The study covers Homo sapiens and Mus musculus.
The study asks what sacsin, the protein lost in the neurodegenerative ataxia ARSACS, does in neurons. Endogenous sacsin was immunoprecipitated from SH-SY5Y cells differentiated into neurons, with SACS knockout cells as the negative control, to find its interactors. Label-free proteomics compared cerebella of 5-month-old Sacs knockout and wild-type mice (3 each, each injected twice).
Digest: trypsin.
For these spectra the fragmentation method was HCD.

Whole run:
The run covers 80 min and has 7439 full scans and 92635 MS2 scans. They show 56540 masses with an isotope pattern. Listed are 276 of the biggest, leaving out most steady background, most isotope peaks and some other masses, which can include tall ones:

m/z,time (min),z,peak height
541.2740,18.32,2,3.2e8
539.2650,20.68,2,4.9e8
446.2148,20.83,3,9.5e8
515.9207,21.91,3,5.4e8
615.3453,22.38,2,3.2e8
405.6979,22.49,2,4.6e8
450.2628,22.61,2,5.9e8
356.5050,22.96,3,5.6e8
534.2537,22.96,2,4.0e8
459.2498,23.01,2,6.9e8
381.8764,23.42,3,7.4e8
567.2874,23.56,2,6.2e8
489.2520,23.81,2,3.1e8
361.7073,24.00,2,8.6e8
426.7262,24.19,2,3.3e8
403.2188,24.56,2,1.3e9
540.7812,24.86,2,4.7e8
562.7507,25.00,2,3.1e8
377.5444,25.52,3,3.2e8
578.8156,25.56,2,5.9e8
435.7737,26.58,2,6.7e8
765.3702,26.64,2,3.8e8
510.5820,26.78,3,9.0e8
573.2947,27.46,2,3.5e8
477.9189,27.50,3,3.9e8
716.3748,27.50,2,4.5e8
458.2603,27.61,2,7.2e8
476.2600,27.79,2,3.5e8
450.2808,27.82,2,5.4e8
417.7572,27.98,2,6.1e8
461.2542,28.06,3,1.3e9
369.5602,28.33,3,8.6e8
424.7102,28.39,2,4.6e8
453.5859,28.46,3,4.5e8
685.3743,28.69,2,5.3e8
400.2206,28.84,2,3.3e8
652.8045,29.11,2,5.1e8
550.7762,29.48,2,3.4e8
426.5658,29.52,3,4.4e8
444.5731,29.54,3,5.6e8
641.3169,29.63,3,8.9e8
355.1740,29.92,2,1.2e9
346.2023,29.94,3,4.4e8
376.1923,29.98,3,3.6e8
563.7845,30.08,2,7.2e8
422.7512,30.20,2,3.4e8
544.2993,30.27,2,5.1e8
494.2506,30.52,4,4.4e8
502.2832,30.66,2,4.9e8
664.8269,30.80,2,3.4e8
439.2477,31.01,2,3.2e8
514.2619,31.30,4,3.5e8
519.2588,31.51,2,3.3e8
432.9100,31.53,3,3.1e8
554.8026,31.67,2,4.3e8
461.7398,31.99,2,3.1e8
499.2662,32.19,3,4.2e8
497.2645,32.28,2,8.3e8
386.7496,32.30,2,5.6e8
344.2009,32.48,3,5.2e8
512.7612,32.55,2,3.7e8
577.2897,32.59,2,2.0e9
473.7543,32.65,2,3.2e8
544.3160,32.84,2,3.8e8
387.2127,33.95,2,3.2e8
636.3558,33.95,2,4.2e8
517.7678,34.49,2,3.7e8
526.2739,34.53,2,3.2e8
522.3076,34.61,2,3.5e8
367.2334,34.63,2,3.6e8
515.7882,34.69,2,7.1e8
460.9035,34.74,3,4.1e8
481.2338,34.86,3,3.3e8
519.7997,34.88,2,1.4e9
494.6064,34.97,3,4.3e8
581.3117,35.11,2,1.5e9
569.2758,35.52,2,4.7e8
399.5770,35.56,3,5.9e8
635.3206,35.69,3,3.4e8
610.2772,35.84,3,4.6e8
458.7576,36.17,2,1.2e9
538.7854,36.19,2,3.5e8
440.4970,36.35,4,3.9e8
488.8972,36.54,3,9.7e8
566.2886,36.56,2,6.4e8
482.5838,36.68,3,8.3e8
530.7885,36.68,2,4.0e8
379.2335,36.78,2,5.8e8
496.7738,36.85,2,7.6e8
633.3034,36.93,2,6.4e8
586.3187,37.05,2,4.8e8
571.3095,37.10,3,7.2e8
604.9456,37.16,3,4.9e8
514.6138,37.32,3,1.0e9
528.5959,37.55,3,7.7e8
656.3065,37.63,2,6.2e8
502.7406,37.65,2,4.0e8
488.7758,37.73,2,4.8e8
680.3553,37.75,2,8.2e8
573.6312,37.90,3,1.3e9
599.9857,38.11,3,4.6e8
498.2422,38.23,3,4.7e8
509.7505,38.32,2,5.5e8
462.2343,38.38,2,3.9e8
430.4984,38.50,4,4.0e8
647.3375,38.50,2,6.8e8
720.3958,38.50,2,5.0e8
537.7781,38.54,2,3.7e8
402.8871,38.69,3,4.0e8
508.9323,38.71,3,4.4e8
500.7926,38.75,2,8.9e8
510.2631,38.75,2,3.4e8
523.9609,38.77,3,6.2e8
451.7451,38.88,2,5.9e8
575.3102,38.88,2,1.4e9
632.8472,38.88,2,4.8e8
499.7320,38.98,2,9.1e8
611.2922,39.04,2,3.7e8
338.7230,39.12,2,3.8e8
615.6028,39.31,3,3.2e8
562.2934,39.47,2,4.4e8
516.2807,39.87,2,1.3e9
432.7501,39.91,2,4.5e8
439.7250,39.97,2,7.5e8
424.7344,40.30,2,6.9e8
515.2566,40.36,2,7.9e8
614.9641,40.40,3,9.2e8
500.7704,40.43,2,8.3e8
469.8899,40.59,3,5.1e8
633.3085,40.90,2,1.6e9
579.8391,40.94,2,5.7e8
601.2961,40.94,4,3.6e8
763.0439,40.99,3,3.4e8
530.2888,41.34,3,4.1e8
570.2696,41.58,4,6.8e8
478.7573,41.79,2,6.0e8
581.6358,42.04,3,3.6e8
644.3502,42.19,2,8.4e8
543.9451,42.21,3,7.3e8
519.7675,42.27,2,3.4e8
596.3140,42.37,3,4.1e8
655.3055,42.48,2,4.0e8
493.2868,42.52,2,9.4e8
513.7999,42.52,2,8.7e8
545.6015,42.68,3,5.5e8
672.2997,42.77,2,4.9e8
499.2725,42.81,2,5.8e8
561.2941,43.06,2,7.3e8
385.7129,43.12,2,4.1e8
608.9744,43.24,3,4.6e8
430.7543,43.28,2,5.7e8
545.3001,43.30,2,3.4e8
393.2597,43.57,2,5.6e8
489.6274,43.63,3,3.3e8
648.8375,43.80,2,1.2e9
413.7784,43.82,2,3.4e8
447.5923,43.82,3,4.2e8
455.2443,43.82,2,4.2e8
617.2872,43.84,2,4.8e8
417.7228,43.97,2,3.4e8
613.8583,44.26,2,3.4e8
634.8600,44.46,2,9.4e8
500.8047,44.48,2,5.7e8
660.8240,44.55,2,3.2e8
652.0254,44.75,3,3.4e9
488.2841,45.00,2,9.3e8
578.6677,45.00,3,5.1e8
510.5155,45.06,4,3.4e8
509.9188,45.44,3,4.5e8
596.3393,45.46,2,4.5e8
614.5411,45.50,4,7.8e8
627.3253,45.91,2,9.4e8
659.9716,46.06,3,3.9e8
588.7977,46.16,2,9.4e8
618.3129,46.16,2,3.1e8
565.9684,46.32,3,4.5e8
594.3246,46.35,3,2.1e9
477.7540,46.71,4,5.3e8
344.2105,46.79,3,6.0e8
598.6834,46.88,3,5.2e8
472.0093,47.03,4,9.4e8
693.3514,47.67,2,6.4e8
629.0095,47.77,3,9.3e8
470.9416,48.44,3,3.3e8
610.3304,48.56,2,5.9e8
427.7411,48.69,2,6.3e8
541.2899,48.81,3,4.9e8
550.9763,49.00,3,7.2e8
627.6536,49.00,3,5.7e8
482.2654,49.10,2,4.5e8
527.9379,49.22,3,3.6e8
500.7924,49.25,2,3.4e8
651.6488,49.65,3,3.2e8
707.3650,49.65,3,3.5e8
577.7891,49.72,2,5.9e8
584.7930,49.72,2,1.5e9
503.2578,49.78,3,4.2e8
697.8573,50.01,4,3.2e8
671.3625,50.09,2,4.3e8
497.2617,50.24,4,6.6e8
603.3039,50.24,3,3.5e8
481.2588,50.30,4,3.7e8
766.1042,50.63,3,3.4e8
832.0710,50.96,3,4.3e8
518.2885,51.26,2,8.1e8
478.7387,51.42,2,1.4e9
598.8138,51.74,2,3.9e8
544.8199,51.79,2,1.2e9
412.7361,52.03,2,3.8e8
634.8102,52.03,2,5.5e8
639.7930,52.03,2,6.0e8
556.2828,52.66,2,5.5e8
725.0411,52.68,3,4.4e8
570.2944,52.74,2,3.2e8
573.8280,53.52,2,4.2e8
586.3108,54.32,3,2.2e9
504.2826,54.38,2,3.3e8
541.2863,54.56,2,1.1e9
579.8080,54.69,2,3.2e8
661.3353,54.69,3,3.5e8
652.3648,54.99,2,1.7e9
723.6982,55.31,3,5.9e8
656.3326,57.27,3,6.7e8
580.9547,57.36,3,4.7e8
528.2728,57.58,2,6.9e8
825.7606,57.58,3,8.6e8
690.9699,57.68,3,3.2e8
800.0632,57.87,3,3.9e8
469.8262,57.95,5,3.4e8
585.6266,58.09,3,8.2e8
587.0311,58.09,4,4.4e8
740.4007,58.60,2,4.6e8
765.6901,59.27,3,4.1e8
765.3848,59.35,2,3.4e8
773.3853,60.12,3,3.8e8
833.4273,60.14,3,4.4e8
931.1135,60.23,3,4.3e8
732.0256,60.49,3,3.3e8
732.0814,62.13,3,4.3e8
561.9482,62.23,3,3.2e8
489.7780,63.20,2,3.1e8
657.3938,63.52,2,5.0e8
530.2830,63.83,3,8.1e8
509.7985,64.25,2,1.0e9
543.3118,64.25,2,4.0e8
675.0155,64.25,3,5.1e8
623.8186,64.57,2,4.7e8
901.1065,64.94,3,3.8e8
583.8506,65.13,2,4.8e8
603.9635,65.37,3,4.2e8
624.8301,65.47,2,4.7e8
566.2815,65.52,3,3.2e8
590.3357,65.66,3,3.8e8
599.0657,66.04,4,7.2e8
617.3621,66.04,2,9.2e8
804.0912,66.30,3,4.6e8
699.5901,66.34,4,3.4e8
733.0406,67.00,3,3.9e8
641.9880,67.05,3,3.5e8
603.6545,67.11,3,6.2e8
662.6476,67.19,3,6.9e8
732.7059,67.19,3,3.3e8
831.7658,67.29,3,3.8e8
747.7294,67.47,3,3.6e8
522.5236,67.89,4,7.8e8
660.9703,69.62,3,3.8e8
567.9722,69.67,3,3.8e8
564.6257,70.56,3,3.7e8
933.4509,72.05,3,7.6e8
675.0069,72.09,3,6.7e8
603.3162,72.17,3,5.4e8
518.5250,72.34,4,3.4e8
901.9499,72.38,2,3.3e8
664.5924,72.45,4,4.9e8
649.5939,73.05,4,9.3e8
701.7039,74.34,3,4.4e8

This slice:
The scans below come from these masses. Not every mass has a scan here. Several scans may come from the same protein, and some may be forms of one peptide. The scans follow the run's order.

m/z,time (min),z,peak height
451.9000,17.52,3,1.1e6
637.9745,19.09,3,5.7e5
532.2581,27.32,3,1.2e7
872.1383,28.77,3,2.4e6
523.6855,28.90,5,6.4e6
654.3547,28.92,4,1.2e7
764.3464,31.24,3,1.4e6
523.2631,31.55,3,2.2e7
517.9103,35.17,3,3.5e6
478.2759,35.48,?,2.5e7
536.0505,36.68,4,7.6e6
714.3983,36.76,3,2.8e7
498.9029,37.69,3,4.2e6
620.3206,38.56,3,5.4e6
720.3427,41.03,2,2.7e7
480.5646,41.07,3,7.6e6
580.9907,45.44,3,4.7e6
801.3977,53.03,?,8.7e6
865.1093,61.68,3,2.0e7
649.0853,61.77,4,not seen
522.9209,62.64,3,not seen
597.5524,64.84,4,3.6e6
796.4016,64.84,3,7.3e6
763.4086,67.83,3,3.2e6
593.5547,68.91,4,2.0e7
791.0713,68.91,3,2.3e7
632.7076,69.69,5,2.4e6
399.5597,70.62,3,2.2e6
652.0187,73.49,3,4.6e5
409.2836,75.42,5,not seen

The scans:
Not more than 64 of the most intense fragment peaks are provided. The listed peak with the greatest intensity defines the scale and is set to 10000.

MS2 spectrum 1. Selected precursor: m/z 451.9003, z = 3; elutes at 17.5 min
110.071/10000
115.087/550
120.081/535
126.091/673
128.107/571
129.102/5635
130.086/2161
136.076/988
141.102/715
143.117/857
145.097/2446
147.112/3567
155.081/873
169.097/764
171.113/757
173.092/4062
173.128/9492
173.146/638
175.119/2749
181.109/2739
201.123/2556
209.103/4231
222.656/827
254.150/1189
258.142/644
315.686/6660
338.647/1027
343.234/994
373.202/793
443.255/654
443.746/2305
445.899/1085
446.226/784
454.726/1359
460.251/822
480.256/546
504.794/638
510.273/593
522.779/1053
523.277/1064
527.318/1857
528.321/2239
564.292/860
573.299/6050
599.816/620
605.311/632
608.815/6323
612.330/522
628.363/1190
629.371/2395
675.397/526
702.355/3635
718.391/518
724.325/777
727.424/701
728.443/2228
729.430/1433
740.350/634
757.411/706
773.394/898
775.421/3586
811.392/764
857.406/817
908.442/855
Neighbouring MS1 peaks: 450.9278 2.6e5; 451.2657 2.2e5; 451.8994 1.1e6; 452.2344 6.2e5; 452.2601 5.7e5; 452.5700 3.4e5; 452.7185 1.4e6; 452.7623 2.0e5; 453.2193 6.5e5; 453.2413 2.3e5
Interpreted peaks:
110.071	H immonium
315.686	y5++
608.815	y11++
573.299	y10++
209.103	b2
175.119	y1
181.109	a2
445.899	precursor-H2O+++
523.277	y9++ isotope
522.779	y9++
564.292	y10-H2O++
222.656	y3++
857.406	y7-NH3
373.202	y6++
446.226	precursor-NH3+++
724.325	b7
599.816	y11-H2O++
480.256	b5
Top candidate: HATGIEDGELRR
Conf.: very high, 99%

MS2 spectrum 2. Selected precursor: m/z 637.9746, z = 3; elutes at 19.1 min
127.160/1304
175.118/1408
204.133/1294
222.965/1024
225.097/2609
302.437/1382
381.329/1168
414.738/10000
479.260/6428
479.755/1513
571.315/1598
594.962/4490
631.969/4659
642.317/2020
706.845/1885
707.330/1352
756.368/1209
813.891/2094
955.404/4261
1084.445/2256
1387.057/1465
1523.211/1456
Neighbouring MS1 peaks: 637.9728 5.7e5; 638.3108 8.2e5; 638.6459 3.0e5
Interpreted peaks:
414.738	y7++
479.260	y8++
631.969	precursor-H2O+++
594.962	y15+++
955.404	b8
1084.445	b9
813.891	y14++
642.317	y11++
706.845	y12++
175.118	y1
756.368	y13++
Top candidate: ERDVENPDEPREGITR
Conf.: high, 90%

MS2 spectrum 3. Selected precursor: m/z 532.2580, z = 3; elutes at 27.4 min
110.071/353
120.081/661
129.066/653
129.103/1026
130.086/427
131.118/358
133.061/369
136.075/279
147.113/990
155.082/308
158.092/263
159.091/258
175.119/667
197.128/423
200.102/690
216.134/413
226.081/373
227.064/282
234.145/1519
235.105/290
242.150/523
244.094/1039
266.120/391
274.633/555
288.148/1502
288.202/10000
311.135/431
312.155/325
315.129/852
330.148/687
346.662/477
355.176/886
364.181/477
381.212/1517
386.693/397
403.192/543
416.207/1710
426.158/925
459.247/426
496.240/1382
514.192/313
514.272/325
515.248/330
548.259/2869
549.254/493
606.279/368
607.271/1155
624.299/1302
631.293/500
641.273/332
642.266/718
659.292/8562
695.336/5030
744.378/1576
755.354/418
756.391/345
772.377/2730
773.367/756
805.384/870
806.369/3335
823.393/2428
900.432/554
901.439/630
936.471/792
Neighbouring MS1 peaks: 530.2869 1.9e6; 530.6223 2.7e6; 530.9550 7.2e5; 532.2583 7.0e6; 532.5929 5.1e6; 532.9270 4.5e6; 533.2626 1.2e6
Interpreted peaks:
659.292	b5
695.336	y6
806.369	y7-NH3
772.377	b6
823.393	y7
416.207	b3
744.378	a6
234.145	y2
381.212	y3
288.148	b2
496.240	y4
624.299	y5
607.271	y5-NH3
244.094	int. QD
129.103	y1-H2O
147.113	y1
805.384	y7-H2O
315.129	int. AQD
936.471	y8
642.266	b5-NH3
200.102	int. QA
330.148	b5++
120.081	F immonium
901.439	b7 isotope
900.432	b7
403.192	y7-H2O++
242.150	int. QL
631.293	a5
130.086	y1-NH3
755.354	b6-NH3
216.134	y2-H2O
386.693	b6++
266.120	b4++
235.105	int. FS
Top candidate: RMQDQLQAQDFSK
Conf.: very high, 99%

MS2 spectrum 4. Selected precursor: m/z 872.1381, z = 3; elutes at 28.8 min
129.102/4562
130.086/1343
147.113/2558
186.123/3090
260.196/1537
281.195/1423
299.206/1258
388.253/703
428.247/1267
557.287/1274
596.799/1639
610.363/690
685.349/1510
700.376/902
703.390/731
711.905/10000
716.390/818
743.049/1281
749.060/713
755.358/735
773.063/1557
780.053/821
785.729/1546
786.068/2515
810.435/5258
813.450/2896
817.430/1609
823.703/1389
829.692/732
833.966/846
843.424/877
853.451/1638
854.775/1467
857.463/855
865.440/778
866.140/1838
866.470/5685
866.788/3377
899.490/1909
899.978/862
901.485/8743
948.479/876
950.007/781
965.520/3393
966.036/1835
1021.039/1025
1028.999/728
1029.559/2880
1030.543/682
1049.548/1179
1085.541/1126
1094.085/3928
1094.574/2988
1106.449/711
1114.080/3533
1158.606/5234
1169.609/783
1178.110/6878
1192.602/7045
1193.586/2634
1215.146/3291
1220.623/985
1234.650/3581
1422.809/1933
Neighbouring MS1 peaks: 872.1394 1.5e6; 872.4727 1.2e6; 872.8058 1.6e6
Interpreted peaks:
711.905	b12++
901.485	y16++
1192.602	y11
1178.110	b21++
866.470	precursor-NH3+++
810.435	y21+++
1158.606	y20++
129.102	y1-H2O
1094.085	y19++
1234.650	b22++
1114.080	b20++
965.520	y17++
1215.146	y21++
186.123	b2
813.450	b7
1029.559	y18++
147.113	y1
1422.809	b12
899.490	b15++
866.140	precursor-H2O+++
596.799	y11++
817.430	y8
260.196	y2
685.349	b6
281.195	b3-H2O
130.086	y1-NH3
557.287	b5
428.247	b4
299.206	b3
1049.548	b19++
1021.039	y18-NH3++
948.479	y9
833.966	b14++
716.390	y7
1169.609	b21-NH3++
950.007	b16++
703.390	b12-NH3++
388.253	y3
610.363	int. PERVK
Top candidate: GKLEEQKPERVKPFMTGAAEQIK
Conf.: very high, 99%

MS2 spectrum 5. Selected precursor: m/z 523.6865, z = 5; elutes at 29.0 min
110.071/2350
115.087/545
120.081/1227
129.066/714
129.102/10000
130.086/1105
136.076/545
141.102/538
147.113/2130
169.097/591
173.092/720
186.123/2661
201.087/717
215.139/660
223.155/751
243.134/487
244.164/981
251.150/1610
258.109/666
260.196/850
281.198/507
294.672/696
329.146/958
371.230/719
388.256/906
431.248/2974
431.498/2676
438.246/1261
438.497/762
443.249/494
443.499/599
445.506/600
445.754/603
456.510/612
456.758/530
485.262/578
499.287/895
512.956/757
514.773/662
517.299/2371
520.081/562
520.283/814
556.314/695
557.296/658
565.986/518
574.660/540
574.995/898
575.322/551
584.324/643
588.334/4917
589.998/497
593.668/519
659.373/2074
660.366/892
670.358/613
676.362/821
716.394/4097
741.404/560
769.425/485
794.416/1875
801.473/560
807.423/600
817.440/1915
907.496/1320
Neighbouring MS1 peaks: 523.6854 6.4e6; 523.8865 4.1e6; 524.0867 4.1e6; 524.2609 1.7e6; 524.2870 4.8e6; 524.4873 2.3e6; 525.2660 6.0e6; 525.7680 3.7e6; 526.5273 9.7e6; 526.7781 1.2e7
Same neutral mass as scan 4, at another charge and at about the same time. The peaks in common include scan 4's b2, b5, y1, y2, y3, y7 and y8.
Interpreted peaks:
129.102	y1-H2O
588.334	y5
716.394	y7
186.123	b2
517.299	y4
147.113	y1
659.373	y6
817.440	y8
120.081	F immonium
130.086	y1-NH3
329.146	int. AEQ
388.256	y3
499.287	y4-H2O
260.196	y2
676.362	b18+++
520.283	precursor-H2O^5 isotope
173.092	int. AE-CO
371.230	y3-NH3
201.087	int. AE
129.066	int. GA
294.672	y5++
556.314	b14+++
258.109	int. EQ
215.139	int. LE-CO
557.296	b5
169.097	b2-NH3
520.081	precursor-H2O^5
141.102	b3-H2O++
281.198	b3-H2O
243.134	int. LE
Top candidate: GKLEEQKPERVKPFMTGAAEQIK
Conf.: very high, 99%

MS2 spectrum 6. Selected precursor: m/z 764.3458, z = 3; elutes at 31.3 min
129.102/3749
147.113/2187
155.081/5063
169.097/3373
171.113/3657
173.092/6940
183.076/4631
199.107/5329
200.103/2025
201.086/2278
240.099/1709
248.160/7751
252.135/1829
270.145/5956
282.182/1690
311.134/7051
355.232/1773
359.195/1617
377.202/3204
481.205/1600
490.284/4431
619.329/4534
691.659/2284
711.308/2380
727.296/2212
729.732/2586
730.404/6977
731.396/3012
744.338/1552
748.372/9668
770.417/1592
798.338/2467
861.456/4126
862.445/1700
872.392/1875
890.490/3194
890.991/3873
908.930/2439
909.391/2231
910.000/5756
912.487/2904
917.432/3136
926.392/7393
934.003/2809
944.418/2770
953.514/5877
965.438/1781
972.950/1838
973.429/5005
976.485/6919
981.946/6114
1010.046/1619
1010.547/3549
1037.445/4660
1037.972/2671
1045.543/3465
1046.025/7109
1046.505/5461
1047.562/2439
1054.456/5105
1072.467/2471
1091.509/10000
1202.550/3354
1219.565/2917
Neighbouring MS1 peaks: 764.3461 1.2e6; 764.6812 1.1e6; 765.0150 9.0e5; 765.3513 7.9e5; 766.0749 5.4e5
Interpreted peaks:
1091.509	y9
748.372	y6
248.160	y2
926.392	b8-H2O
311.134	b3-H2O
173.092	a2
976.485	y8
981.946	y16++
1054.456	b9-H2O
973.429	y16-NH3++
183.076	b2-H2O
619.329	y5
490.284	y4
861.456	y7
129.102	y1-H2O
1202.550	y10-NH3
377.202	y3
917.432	y15++
1219.565	y10
1072.467	b9
798.338	b7-H2O
711.308	b6-H2O
201.086	b2
147.113	y1
200.103	int. AQ
972.950	y16-H2O++
359.195	y3-H2O
Top candidate: EAQEDRSQQQDDIEELETK
Conf.: very high, 99%

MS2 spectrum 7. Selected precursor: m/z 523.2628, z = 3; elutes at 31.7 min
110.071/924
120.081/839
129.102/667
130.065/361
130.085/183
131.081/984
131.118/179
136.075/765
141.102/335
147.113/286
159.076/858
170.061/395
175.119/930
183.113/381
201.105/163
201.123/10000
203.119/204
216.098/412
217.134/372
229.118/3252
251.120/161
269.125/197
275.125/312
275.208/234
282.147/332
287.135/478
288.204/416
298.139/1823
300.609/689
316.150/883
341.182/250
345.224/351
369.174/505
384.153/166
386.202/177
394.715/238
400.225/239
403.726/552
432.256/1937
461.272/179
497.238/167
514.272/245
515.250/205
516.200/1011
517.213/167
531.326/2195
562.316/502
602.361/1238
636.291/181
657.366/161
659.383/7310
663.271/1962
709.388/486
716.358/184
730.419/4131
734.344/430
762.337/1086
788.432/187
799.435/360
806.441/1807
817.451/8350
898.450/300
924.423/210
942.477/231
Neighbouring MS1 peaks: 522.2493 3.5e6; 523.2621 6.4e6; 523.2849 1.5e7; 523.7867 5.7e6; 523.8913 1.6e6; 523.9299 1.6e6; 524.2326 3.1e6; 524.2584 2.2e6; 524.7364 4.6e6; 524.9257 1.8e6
Interpreted peaks:
663.271	b5
806.441	y7
762.337	b6
516.200	b4
120.081	F immonium
129.102	y1-H2O
403.726	y7++
562.316	y5
709.388	y6
734.344	a6
147.113	y1
394.715	y7-H2O++
275.208	y2
788.432	y7-H2O
130.085	y1-NH3
461.272	y4
384.153	b3-NH3
Top candidate: DREDFVPFTGEKK
Conf.: high, 90%
Likely also present: DLSAGAVSAVR/2 at m/z 523.28, with y1 175.119, b2 229.118, b3 316.150, y3 345.224, y4 432.256, b6 515.250, y5 531.326, y6 602.361, y7 659.383, y8 730.419, y9 817.451

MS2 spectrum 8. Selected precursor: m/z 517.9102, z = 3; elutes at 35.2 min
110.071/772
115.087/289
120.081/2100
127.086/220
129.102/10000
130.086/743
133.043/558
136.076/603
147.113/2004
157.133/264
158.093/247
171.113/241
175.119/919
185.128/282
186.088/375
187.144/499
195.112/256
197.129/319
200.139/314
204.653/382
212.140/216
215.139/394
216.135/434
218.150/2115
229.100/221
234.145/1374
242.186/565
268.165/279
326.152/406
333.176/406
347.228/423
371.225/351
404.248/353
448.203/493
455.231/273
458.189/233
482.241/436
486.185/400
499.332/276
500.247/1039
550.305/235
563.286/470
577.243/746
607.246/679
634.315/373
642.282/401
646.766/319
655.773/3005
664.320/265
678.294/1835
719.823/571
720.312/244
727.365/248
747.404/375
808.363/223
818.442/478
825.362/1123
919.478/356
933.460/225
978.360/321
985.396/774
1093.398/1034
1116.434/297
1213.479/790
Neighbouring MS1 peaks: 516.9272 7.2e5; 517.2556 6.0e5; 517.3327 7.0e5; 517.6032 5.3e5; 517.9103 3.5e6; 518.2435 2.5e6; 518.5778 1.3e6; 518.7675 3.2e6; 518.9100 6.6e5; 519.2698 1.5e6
Interpreted peaks:
129.102	y1-H2O
655.773	y11++
218.150	y2
120.081	F immonium
147.113	y1
678.294	y6
825.362	y7
1213.479	y10
985.396	y8
577.243	y5
130.086	y1-NH3
607.246	y10++
719.823	y12++
242.186	b2
133.043	C(cam) immonium
448.203	y4
333.176	y3
326.152	int. PPM
486.185	int. PPMC(cam)
646.766	y11-H2O++
200.139	y2-H2O
1116.434	y9
195.112	int. PP
727.365	b6
550.305	b5-NH3
229.100	int. PM
Top candidate: IKPPMC(cam)FTEDDAK
Conf.: very high, 99%

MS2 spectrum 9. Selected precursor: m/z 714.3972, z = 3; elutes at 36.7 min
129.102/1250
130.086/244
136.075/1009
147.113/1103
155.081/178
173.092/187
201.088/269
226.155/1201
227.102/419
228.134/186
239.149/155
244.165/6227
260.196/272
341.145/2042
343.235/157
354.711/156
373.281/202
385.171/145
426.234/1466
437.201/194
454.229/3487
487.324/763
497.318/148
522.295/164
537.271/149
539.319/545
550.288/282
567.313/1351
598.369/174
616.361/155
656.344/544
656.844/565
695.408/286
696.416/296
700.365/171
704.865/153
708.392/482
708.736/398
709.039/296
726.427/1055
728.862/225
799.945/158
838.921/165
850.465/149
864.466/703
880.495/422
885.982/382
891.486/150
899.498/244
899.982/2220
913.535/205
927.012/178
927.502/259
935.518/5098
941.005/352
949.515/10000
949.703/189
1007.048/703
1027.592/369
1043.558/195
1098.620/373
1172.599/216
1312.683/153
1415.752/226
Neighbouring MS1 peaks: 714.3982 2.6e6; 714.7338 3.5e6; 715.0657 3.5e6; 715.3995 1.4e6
Interpreted peaks:
949.515	b17++
244.165	y2
899.982	b16++
129.102	y1-H2O
226.155	y2-H2O
147.113	y1
726.427	b6
136.075	Y immonium
864.466	b15++
656.844	b12-NH3++
656.344	b12-H2O++
708.392	y13++
880.495	b8
708.736	precursor-NH3+++
1098.620	y10
1027.592	y9
941.005	b17-NH3++
201.088	int. EA
130.086	y1-NH3
1415.752	y13
913.535	y8
1043.558	b9
173.092	int. EA-CO
155.081	int. PG
598.369	b5
522.295	b9++
799.945	b14++
343.235	y3
354.711	b6-H2O++
239.149	b2-NH3
1312.683	b12-NH3
891.486	b16-NH3++
497.318	b4
Top candidate: VRIQTQPGYANTLREAVPK
Conf.: very high, 99%

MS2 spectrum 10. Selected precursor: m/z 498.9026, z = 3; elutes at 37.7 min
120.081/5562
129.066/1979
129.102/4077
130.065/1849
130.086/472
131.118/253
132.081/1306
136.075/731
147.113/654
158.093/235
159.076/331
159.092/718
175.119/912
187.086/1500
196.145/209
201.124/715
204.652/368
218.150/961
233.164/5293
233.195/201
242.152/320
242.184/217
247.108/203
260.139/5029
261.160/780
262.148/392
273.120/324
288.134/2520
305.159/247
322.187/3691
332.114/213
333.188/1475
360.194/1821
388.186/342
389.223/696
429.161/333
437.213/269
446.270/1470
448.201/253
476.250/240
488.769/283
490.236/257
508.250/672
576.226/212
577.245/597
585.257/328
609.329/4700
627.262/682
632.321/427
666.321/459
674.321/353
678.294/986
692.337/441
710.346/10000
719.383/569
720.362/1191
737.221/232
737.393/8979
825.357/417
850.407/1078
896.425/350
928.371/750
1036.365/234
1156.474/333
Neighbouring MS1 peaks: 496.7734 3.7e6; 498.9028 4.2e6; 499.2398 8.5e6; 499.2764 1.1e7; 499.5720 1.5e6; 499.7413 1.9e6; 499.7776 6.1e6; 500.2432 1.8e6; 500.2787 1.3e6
Relative to scan 8, this peptide measures about 57.02 Da lighter. The peaks in common include scan 8's b2, y1, y2, y4, y5, y6 and y7. Shifted by that mass, divided by the ion's charge: that scan's y8 to 928.371, y10 to 1156.474, y11++ to 627.262.
Interpreted peaks:
120.081	F immonium
129.102	y1-H2O
678.294	y6
218.150	y2
928.371	y8
201.124	y2-NH3
627.262	y11++
147.113	y1
577.245	y5
130.086	y1-NH3
825.357	y7
1156.474	y10
448.201	y4
242.184	b2
Top candidate: IKPPMCFTEDDAK
Conf.: very high, 99%

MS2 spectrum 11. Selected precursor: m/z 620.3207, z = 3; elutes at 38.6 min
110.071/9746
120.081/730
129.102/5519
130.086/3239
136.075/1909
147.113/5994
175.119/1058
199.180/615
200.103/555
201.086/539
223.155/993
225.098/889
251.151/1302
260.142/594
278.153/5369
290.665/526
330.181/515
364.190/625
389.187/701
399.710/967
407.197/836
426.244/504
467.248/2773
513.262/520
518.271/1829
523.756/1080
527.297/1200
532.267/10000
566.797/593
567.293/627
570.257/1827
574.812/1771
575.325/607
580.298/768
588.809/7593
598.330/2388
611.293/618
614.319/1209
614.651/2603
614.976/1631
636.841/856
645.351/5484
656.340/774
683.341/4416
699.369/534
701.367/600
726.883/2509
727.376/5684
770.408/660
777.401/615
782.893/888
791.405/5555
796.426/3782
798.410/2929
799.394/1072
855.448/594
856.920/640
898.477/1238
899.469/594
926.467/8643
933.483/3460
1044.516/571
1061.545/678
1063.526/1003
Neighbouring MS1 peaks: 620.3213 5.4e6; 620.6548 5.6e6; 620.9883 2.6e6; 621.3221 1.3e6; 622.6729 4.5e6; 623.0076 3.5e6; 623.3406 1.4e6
Interpreted peaks:
532.267	b10++
110.071	H immonium
926.467	b9
588.809	b11++
147.113	y1
727.376	b7
791.405	b14++
129.102	y1-H2O
645.351	b12++
278.153	y2
683.341	y5
796.426	y6
933.483	y7
130.086	y1-NH3
798.410	b8
467.248	y7++
614.651	precursor-NH3+++
726.883	b13++
598.330	b6
136.075	Y immonium
570.257	y4
251.151	int. HI
898.477	a9
614.319	precursor-H2O+++
527.297	b5
523.756	b10-NH3++
1063.526	b10
223.155	int. HI-CO
399.710	b8++
782.893	b14-NH3++
636.841	b12-NH3++
407.197	y3
580.298	b11-NH3++
389.187	y3-H2O
1061.545	y8
856.920	b15++
364.190	b7++
260.142	y2-H2O
566.797	y9++
1044.516	y8-NH3
200.103	int. AQ
201.086	int. AE
290.665	b6-H2O++
426.244	b4
Top candidate: RTPATAEAQHIIYEMK
Conf.: very high, 99%

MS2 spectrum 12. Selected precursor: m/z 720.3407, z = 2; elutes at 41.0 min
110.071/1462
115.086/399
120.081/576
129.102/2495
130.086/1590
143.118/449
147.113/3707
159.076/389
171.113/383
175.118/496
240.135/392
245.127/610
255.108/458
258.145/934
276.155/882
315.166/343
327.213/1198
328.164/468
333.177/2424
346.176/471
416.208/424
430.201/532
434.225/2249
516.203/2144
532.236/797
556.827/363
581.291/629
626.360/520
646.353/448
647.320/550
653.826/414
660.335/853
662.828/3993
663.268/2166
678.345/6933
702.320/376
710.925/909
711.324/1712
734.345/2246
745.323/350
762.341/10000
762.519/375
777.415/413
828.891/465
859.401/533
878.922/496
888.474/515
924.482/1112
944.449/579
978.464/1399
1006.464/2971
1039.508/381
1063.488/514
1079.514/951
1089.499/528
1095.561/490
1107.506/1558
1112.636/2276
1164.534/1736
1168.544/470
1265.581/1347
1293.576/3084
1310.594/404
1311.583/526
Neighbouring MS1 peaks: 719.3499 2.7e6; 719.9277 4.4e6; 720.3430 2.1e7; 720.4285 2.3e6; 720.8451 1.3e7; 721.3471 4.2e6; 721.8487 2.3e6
Relative to scan 7, this peptide measures about 128.10 Da lighter. Shared peaks include that scan's b4, b5, b6 and y1. Shifted by that mass: scan 7's y4 to 333.177 (y3 here), y5 to 434.225 (y4 here), y6 to 581.291 (y5 here), y7 to 678.345 (y6 here).
Interpreted peaks:
762.341	b6
678.345	y6
662.828	y11++
147.113	y1
1293.576	b11
1006.464	b8
129.102	y1-H2O
333.177	y3
434.225	y4
734.345	a6
663.268	b5
516.203	b4
1164.534	b10
130.086	y1-NH3
1107.506	b9
978.464	a8
1265.581	a11
924.482	y8
1079.514	a9
258.145	y2-H2O
276.155	y2
660.335	y6-H2O
532.236	int. PFTGE
581.291	y5
245.127	int. PF
120.081	F immonium
859.401	b7
430.201	b7++
1089.499	b9-H2O
346.176	int. PFT
1168.544	y10
328.164	int. PFT-H2O
255.108	b2-NH3
416.208	y4-H2O
653.826	y11-H2O++
777.415	y7
159.076	int. TG
1039.508	y9
745.323	b6-NH3
315.166	y3-H2O
Top candidate: DREDFVPFTGEK
Conf.: very high, 99%

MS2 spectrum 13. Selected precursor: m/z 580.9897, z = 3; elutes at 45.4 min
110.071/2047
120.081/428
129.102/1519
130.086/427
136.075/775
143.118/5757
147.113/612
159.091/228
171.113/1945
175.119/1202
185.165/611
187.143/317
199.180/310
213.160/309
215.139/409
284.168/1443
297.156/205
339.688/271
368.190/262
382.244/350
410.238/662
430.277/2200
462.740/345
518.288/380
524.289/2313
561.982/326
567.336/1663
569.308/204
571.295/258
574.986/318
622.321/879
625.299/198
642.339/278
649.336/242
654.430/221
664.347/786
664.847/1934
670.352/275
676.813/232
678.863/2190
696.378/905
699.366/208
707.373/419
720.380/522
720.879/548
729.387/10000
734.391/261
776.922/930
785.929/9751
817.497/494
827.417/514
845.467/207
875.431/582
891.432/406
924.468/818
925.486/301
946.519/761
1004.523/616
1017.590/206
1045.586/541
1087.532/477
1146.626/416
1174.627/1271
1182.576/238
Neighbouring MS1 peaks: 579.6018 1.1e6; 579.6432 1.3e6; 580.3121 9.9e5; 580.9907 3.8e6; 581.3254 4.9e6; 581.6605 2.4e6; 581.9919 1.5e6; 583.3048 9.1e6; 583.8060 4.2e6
Interpreted peaks:
729.387	y12++
785.929	y13++
143.118	a2
524.289	y13+++
430.277	y4
678.863	y11++
110.071	H immonium
171.113	b2
567.336	y5
284.168	y5++
1174.627	b10
175.119	y1
776.922	y13-H2O++
696.378	y6
622.321	y10++
924.468	y8
136.075	Y immonium
720.879	y12-NH3++
1045.586	b9
720.380	y12-H2O++
827.417	y7
817.497	b7
1087.532	y9
1146.626	a10
215.139	int. LT
462.740	y8++
561.982	y14+++
574.986	precursor-H2O+++
187.143	int. LT-CO
670.352	y11-NH3++
339.688	y6-H2O++
734.391	b13++
654.430	b6
1017.590	a9
Top candidate: GLLTIRYPMEHGVVR
Conf.: very high, 99%

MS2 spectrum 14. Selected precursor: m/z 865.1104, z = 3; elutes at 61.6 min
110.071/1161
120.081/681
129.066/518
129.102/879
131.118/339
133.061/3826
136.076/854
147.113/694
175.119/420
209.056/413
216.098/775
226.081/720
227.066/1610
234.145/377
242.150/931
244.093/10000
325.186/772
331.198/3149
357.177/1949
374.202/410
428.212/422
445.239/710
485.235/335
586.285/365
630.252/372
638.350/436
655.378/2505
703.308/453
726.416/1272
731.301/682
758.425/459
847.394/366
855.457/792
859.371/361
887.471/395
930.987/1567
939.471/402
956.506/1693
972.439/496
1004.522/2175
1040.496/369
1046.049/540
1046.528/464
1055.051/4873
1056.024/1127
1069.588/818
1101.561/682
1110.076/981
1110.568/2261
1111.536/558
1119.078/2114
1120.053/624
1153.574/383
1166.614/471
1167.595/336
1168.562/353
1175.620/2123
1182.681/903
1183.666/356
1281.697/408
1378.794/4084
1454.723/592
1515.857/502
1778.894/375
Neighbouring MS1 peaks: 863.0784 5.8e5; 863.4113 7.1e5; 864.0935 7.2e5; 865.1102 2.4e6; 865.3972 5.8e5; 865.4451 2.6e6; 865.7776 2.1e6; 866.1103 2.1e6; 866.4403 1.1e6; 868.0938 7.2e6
Interpreted peaks:
244.093	b2
1055.051	y19++
1378.794	y13
331.198	y3
655.378	y6
1110.568	y20-NH3++
1004.522	y18++
1175.620	y21++
1119.078	y20++
357.177	b3
956.506	y9
227.066	b2-NH3
930.987	y17++
726.416	y7
110.071	H immonium
1110.076	y20-H2O++
242.150	int. QL
1182.681	y11
129.102	y1-H2O
1069.588	y10
855.457	y8
216.098	a2
325.186	int. PLN
226.081	b2-H2O
445.239	y4
147.113	y1
120.081	F immonium
1046.049	y19-H2O++
1515.857	y14
1166.614	y21-H2O++
1046.528	y19-NH3++
758.425	y14++
638.350	y6-NH3
428.212	y4-NH3
939.471	y9-NH3
887.471	y16++
234.145	y2
586.285	b5
485.235	b4
Top candidate: DQLQTFSEEHPVLLTEAPLNPSK
Conf.: very high, 99%

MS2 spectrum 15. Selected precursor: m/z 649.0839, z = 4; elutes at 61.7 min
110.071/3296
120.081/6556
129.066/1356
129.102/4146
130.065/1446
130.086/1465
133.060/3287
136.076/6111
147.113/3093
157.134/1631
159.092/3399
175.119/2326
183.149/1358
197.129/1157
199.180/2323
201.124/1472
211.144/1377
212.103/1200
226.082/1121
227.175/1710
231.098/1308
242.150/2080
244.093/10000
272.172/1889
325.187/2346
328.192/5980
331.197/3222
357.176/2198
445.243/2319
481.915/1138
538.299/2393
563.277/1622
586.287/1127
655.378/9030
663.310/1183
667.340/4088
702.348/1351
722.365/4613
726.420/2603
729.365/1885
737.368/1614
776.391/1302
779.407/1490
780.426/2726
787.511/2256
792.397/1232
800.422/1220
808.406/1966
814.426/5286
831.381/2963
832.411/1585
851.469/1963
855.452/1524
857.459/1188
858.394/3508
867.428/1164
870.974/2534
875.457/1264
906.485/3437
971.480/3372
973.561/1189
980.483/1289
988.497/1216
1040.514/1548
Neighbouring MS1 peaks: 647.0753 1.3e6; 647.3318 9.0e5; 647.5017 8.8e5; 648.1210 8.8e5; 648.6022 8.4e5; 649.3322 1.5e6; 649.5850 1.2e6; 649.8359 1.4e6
Same neutral mass as scan 14, at another charge and at about the same time. Shared peaks include that scan's b3, b5, y1, y3, y4, y6, y7 and y8.
Interpreted peaks:
244.093	b2
655.378	y6
120.081	F immonium
328.192	y6++
129.102	y1-H2O
110.071	H immonium
331.197	y3
147.113	y1
726.420	y7
325.187	int. PLN
445.243	y4
357.176	b3
855.452	y8
130.086	y1-NH3
586.287	b5
226.082	b2-H2O
Top candidate: DQLQTFSEEHPVLLTEAPLNPSK
Conf.: high, 90%

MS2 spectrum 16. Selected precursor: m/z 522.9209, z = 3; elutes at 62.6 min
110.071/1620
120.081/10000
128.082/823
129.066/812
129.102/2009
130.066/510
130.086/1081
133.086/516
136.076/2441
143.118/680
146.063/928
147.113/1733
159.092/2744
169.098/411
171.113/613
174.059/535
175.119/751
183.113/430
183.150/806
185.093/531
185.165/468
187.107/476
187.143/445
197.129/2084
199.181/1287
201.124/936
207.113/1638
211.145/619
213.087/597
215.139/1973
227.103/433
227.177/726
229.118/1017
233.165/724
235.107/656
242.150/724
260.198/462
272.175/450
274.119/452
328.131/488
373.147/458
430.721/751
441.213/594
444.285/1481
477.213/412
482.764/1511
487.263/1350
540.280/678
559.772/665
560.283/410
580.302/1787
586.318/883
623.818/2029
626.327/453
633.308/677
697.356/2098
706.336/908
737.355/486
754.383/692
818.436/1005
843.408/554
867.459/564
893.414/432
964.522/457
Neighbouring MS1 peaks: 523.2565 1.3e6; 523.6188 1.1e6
Interpreted peaks:
120.081	F immonium
159.092	W immonium
697.356	y11++
623.818	y10++
129.102	y1-H2O
580.302	y9++
147.113	y1
487.263	y8++
130.086	y1-NH3
146.063	a1
430.721	y7++
843.408	y7-NH3
174.059	b1
Top candidate: (ac)-MFSWLGNDDRRK
Conf.: very high, 99%

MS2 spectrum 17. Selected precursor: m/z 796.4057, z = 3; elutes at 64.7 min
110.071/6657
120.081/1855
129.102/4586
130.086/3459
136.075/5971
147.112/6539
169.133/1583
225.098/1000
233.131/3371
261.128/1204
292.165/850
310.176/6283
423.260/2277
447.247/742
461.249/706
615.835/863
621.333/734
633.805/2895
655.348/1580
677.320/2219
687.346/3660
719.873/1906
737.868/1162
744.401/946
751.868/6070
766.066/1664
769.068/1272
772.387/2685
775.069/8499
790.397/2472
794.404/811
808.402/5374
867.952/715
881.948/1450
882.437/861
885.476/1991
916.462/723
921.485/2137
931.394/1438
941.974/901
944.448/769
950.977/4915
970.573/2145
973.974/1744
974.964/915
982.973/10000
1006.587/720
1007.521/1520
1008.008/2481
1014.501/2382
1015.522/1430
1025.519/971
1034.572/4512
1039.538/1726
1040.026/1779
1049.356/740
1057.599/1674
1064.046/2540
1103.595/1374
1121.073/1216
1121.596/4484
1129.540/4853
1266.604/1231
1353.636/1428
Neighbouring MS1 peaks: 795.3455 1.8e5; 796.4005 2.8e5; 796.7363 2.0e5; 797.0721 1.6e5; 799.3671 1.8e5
Interpreted peaks:
982.973	b16++
775.069	precursor-CH4SO+++
110.071	H immonium
147.112	y1
310.176	y2
751.868	b12++
136.075	Y immonium
808.402	b6
1129.540	y9
129.102	y1-H2O
1034.572	b8
1121.596	b9
687.346	b11++
130.086	y1-NH3
233.131	a2
633.805	y10++
772.387	y6
1064.046	y17++
790.397	y13++
1014.501	y8
423.260	y3
677.320	y11++
970.573	b8-CH4SO
921.485	b7
885.476	y7
120.081	F immonium
973.974	b16-H2O++
1057.599	b9-CH4SO
881.948	b14++
1353.636	y11
1103.595	b9-H2O
1266.604	y10
261.128	b2
225.098	int. SH
744.401	b6-CH4SO
292.165	y2-H2O
916.462	b15-H2O++
461.249	b7++
Top candidate: M(ox)IIYRDLISHDELFSDIYK
Conf.: very high, 99%

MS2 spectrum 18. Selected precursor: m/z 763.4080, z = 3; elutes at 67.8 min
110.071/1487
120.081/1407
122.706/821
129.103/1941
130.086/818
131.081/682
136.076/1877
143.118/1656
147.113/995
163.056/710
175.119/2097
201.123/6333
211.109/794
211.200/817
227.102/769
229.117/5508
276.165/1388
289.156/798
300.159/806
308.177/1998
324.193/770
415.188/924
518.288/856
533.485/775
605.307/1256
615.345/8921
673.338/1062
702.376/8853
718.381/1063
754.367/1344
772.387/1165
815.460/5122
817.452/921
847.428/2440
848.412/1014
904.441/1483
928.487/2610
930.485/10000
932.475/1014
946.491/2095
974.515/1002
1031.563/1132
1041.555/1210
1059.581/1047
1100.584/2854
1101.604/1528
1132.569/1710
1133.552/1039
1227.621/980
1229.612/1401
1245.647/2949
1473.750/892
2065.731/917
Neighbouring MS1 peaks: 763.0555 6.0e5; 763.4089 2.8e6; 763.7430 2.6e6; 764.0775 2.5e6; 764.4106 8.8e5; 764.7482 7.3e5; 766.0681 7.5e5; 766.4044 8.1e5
Interpreted peaks:
930.485	y8
615.345	y5
702.376	y6
201.123	a2
229.117	b2
815.460	y7
1245.647	b12
1100.584	y10
928.487	b9-H2O
847.428	b8
175.119	y1
946.491	b9
308.177	y5++
110.071	H immonium
276.165	y2
1041.555	b10-H2O
772.387	b7-H2O
673.338	b6-H2O
1059.581	b10
1227.621	b12-H2O
1473.750	b14
518.288	y4
211.109	b2-H2O
324.193	b3-H2O
227.102	int. PE
Top candidate: EVLPDHVGVLEGIDLSPEITR
Conf.: very high, 99%

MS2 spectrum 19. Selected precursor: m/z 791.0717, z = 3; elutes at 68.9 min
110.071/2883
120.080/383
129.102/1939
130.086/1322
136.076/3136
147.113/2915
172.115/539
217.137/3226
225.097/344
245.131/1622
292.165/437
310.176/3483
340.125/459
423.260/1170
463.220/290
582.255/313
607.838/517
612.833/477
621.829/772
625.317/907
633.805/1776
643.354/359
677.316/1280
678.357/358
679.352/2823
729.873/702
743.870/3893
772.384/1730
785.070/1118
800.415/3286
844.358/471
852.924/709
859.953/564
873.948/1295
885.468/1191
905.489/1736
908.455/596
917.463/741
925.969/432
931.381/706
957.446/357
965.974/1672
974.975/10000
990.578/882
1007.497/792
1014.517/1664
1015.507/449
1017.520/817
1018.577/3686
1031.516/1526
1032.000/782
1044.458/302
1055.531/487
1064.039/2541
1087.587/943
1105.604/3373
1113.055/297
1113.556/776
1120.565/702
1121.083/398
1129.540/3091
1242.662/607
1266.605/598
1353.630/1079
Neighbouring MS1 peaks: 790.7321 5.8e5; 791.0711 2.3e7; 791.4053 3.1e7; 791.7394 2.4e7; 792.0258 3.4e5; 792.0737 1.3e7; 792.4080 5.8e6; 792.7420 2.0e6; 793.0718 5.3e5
Relative to scan 17, this peptide measures about 16.00 Da lighter. Shared peaks include scan 17's y7, y8, y9, y10, y10++, y11, y11++ and y17++. Moved by the same mass, divided by the ion's charge: scan 17's b2 to 245.131, b7 to 905.489, b8 to 1018.577, b9 to 1105.604, b11++ to 679.352.
Interpreted peaks:
974.975	b16++
743.870	b12++
1018.577	b8
310.176	y2
1105.604	b9
800.415	b13++
217.137	a2
136.076	Y immonium
1129.540	y9
147.113	y1
110.071	H immonium
679.352	b11++
1064.039	y17++
129.102	y1-H2O
633.805	y10++
905.489	b7
772.384	y6
965.974	b16-H2O++
1014.517	y8
245.131	b2
1031.516	b17++
130.086	y1-NH3
873.948	b14++
677.316	y11++
885.468	y7
423.260	y3
785.070	precursor-H2O+++
1353.630	y11
1087.587	b9-H2O
625.317	y5
990.578	a8
1007.497	y16++
1113.556	b18++ isotope
621.829	b10++
917.463	b15++
1242.662	b10
1266.605	y10
908.455	b15-H2O++
1055.531	y17-NH3++
612.833	b10-H2O++
340.125	int. SHD
292.165	y2-H2O
925.969	y15++
120.080	F immonium
225.097	int. SH
1113.055	b18++
463.220	int. LFSD
Top candidate: MIIYRDLISHDELFSDIYK
Conf.: very high, 99%

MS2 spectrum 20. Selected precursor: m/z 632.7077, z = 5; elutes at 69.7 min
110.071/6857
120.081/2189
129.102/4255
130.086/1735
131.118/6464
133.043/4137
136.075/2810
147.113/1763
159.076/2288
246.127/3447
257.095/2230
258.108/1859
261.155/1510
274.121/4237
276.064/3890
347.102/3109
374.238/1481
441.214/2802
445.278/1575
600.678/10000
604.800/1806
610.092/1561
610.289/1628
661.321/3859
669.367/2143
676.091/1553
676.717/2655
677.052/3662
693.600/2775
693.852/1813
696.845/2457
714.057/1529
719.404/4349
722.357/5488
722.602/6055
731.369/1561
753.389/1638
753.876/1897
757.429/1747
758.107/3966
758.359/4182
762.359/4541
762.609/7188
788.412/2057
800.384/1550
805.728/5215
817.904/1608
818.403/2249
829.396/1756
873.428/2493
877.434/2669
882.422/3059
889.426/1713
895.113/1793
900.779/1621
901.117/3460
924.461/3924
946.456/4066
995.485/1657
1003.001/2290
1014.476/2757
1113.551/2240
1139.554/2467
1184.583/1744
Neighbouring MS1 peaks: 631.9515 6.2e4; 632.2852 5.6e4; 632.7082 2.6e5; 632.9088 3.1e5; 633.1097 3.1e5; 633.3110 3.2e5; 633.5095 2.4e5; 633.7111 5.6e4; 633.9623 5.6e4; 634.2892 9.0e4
Interpreted peaks:
110.071	H immonium
805.728	y21+++
129.102	y1-H2O
274.121	b2
133.043	C(cam) immonium
946.456	y17++
924.461	y25+++
661.321	y12++
901.117	y24+++ isotope
246.127	a2
347.102	int. C(cam)DA
882.422	b8
441.214	y12+++
1014.476	y9
873.428	y16-NH3++
1139.554	y20++
696.845	y13++
1003.001	y18++
818.403	y15++ isotope
1113.551	y10
669.367	y6
258.108	int. DAA
147.113	y1
829.396	y7
1184.583	y11
130.086	y1-NH3
753.389	y14++
610.289	y27^5 isotope
900.779	y24+++
817.904	y15++
445.278	y4
610.092	y27^5
261.155	y2
374.238	y3
Top candidate: IC(cam)DAATIHC(cam)LLEQELAHAVNAC(cam)SHALNK
Conf.: very high, 99%

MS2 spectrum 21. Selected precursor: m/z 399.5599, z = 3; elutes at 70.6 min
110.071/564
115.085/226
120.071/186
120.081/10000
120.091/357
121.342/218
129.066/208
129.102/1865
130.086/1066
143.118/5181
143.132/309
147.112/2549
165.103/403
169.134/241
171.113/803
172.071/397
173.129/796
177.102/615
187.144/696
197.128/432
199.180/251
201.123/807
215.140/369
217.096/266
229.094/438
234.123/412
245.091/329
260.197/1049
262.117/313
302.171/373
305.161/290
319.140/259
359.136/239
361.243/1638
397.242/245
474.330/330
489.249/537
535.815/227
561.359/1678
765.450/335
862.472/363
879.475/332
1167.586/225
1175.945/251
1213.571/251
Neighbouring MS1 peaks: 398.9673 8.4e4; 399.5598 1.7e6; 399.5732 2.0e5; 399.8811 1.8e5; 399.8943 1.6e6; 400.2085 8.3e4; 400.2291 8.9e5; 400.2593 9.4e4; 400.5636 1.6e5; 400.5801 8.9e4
Interpreted peaks:
120.081	F immonium
143.118	a2
147.112	y1
129.102	y1-H2O
561.359	y5
361.243	y3
130.086	y1-NH3
260.197	y2
201.123	int. SI
171.113	b2
173.129	int. SI-CO
187.144	int. IT-CO
489.249	b5
197.128	int. IT-H2O
234.123	int. FN-CO
172.071	int. NG
302.171	int. SIT
215.140	int. IT
862.472	y8-NH3
765.450	y7
474.330	y4
262.117	int. FN
319.140	int. FNG
Top candidate: GIFNGFSITLK
Conf.: very high, 99%

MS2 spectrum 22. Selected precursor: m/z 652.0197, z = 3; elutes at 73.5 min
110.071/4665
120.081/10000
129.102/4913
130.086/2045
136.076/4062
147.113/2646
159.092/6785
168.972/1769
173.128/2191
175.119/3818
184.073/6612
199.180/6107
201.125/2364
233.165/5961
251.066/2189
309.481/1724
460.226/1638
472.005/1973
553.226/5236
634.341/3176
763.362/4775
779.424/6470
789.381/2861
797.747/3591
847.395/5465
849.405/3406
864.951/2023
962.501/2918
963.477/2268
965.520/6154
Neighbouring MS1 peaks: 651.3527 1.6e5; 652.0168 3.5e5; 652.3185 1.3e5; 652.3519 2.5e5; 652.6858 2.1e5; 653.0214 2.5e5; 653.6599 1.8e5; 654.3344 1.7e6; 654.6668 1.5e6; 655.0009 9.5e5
Interpreted peaks: no ion series assigned
Top candidate: not identified

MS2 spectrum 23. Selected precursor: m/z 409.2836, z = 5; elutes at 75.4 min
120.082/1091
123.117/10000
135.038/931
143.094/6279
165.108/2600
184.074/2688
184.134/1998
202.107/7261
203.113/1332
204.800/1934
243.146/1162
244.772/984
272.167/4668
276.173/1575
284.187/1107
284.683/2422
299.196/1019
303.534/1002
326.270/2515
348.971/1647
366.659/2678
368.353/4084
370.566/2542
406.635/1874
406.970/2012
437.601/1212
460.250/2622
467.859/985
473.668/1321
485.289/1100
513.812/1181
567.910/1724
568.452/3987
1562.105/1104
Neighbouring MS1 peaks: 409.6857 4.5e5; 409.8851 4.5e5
Interpreted peaks: no ion series assigned
Top candidate: unidentified

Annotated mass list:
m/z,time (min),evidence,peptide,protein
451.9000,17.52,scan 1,HATGIEDGELRR,Cul4b
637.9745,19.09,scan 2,ERDVENPDEPREGITR,a variant or close relative of Rab3gap2
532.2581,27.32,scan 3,RMQDQLQAQDFSK,Ehd3
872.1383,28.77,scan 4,GKLEEQKPERVKPFMTGAAEQIK,Tpt1
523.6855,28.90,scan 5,GKLEEQKPERVKPFMTGAAEQIK,Tpt1
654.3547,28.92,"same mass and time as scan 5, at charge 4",GKLEEQKPERVKPFMTGAAEQIK,Tpt1
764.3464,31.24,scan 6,EAQEDRSQQQDDIEELETK,Wnk1
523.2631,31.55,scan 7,DREDFVPFTGEKK,Tmod2
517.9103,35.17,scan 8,IKPPMC(cam)FTEDDAK,Etnppl
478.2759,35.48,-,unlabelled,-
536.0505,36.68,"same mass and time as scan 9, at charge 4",VRIQTQPGYANTLREAVPK,Slc25a3
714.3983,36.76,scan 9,VRIQTQPGYANTLREAVPK,Slc25a3
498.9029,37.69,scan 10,IKPPMCFTEDDAK,Etnppl
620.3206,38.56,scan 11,RTPATAEAQHIIYEMK,Etnppl
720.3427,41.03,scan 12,DREDFVPFTGEK,Tmod2
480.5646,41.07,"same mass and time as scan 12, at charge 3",DREDFVPFTGEK,Tmod2
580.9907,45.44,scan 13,GLLTIRYPMEHGVVR,Actr1b
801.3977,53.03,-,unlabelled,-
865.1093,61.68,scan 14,DQLQTFSEEHPVLLTEAPLNPSK,Actr1b
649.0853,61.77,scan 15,DQLQTFSEEHPVLLTEAPLNPSK,Actr1b
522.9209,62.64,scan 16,(ac)-MFSWLGNDDRRK,Ehd3
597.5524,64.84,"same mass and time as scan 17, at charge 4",M(ox)IIYRDLISHDELFSDIYK,Tpt1
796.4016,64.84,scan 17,M(ox)IIYRDLISHDELFSDIYK,Tpt1
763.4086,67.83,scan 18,EVLPDHVGVLEGIDLSPEITR,Epm2aip1
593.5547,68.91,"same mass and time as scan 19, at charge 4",MIIYRDLISHDELFSDIYK,Tpt1
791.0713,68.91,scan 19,MIIYRDLISHDELFSDIYK,Tpt1
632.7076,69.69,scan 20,IC(cam)DAATIHC(cam)LLEQELAHAVNAC(cam)SHALNK,Dgkh
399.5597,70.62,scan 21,GIFNGFSITLK,Slc25a3
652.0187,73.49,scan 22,unlabelled,-
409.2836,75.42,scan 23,unlabelled,-

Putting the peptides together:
- Scans 3 and 16: 2 peptides of EH domain-containing protein 3 (Ehd3, Q9QXY6). These scans cover residues 1-12 and 358-370 of its 535 residues.
- Scans 4, 5, 17 and 19: 2 peptides of Translationally-controlled tumor protein (Tpt1, P63028). These scans cover residues 1-19 and 101-123 of its 172 residues.
- Scans 7 and 12: 2 peptides of Tropomodulin-2 (Tmod2, Q9JKK7). These scans cover residues 82-94 of its 351 residues.
- Scans 8, 10 and 11: 2 peptides of Ethanolamine-phosphate phospho-lyase (Etnppl, Q8BWU8). These scans cover residues 378-393 and 411-423 of its 499 residues.
- Scans 9 and 21: 2 peptides of Solute carrier family 25 member 3 (Slc25a3, Q8VEM8). These scans cover residues 97-107 and 183-201 of its 357 residues.
- Scans 13, 14 and 15: 2 peptides of Beta-centractin (Actr1b, Q8R5C5). These scans cover residues 67-81 and 97-119 of its 376 residues.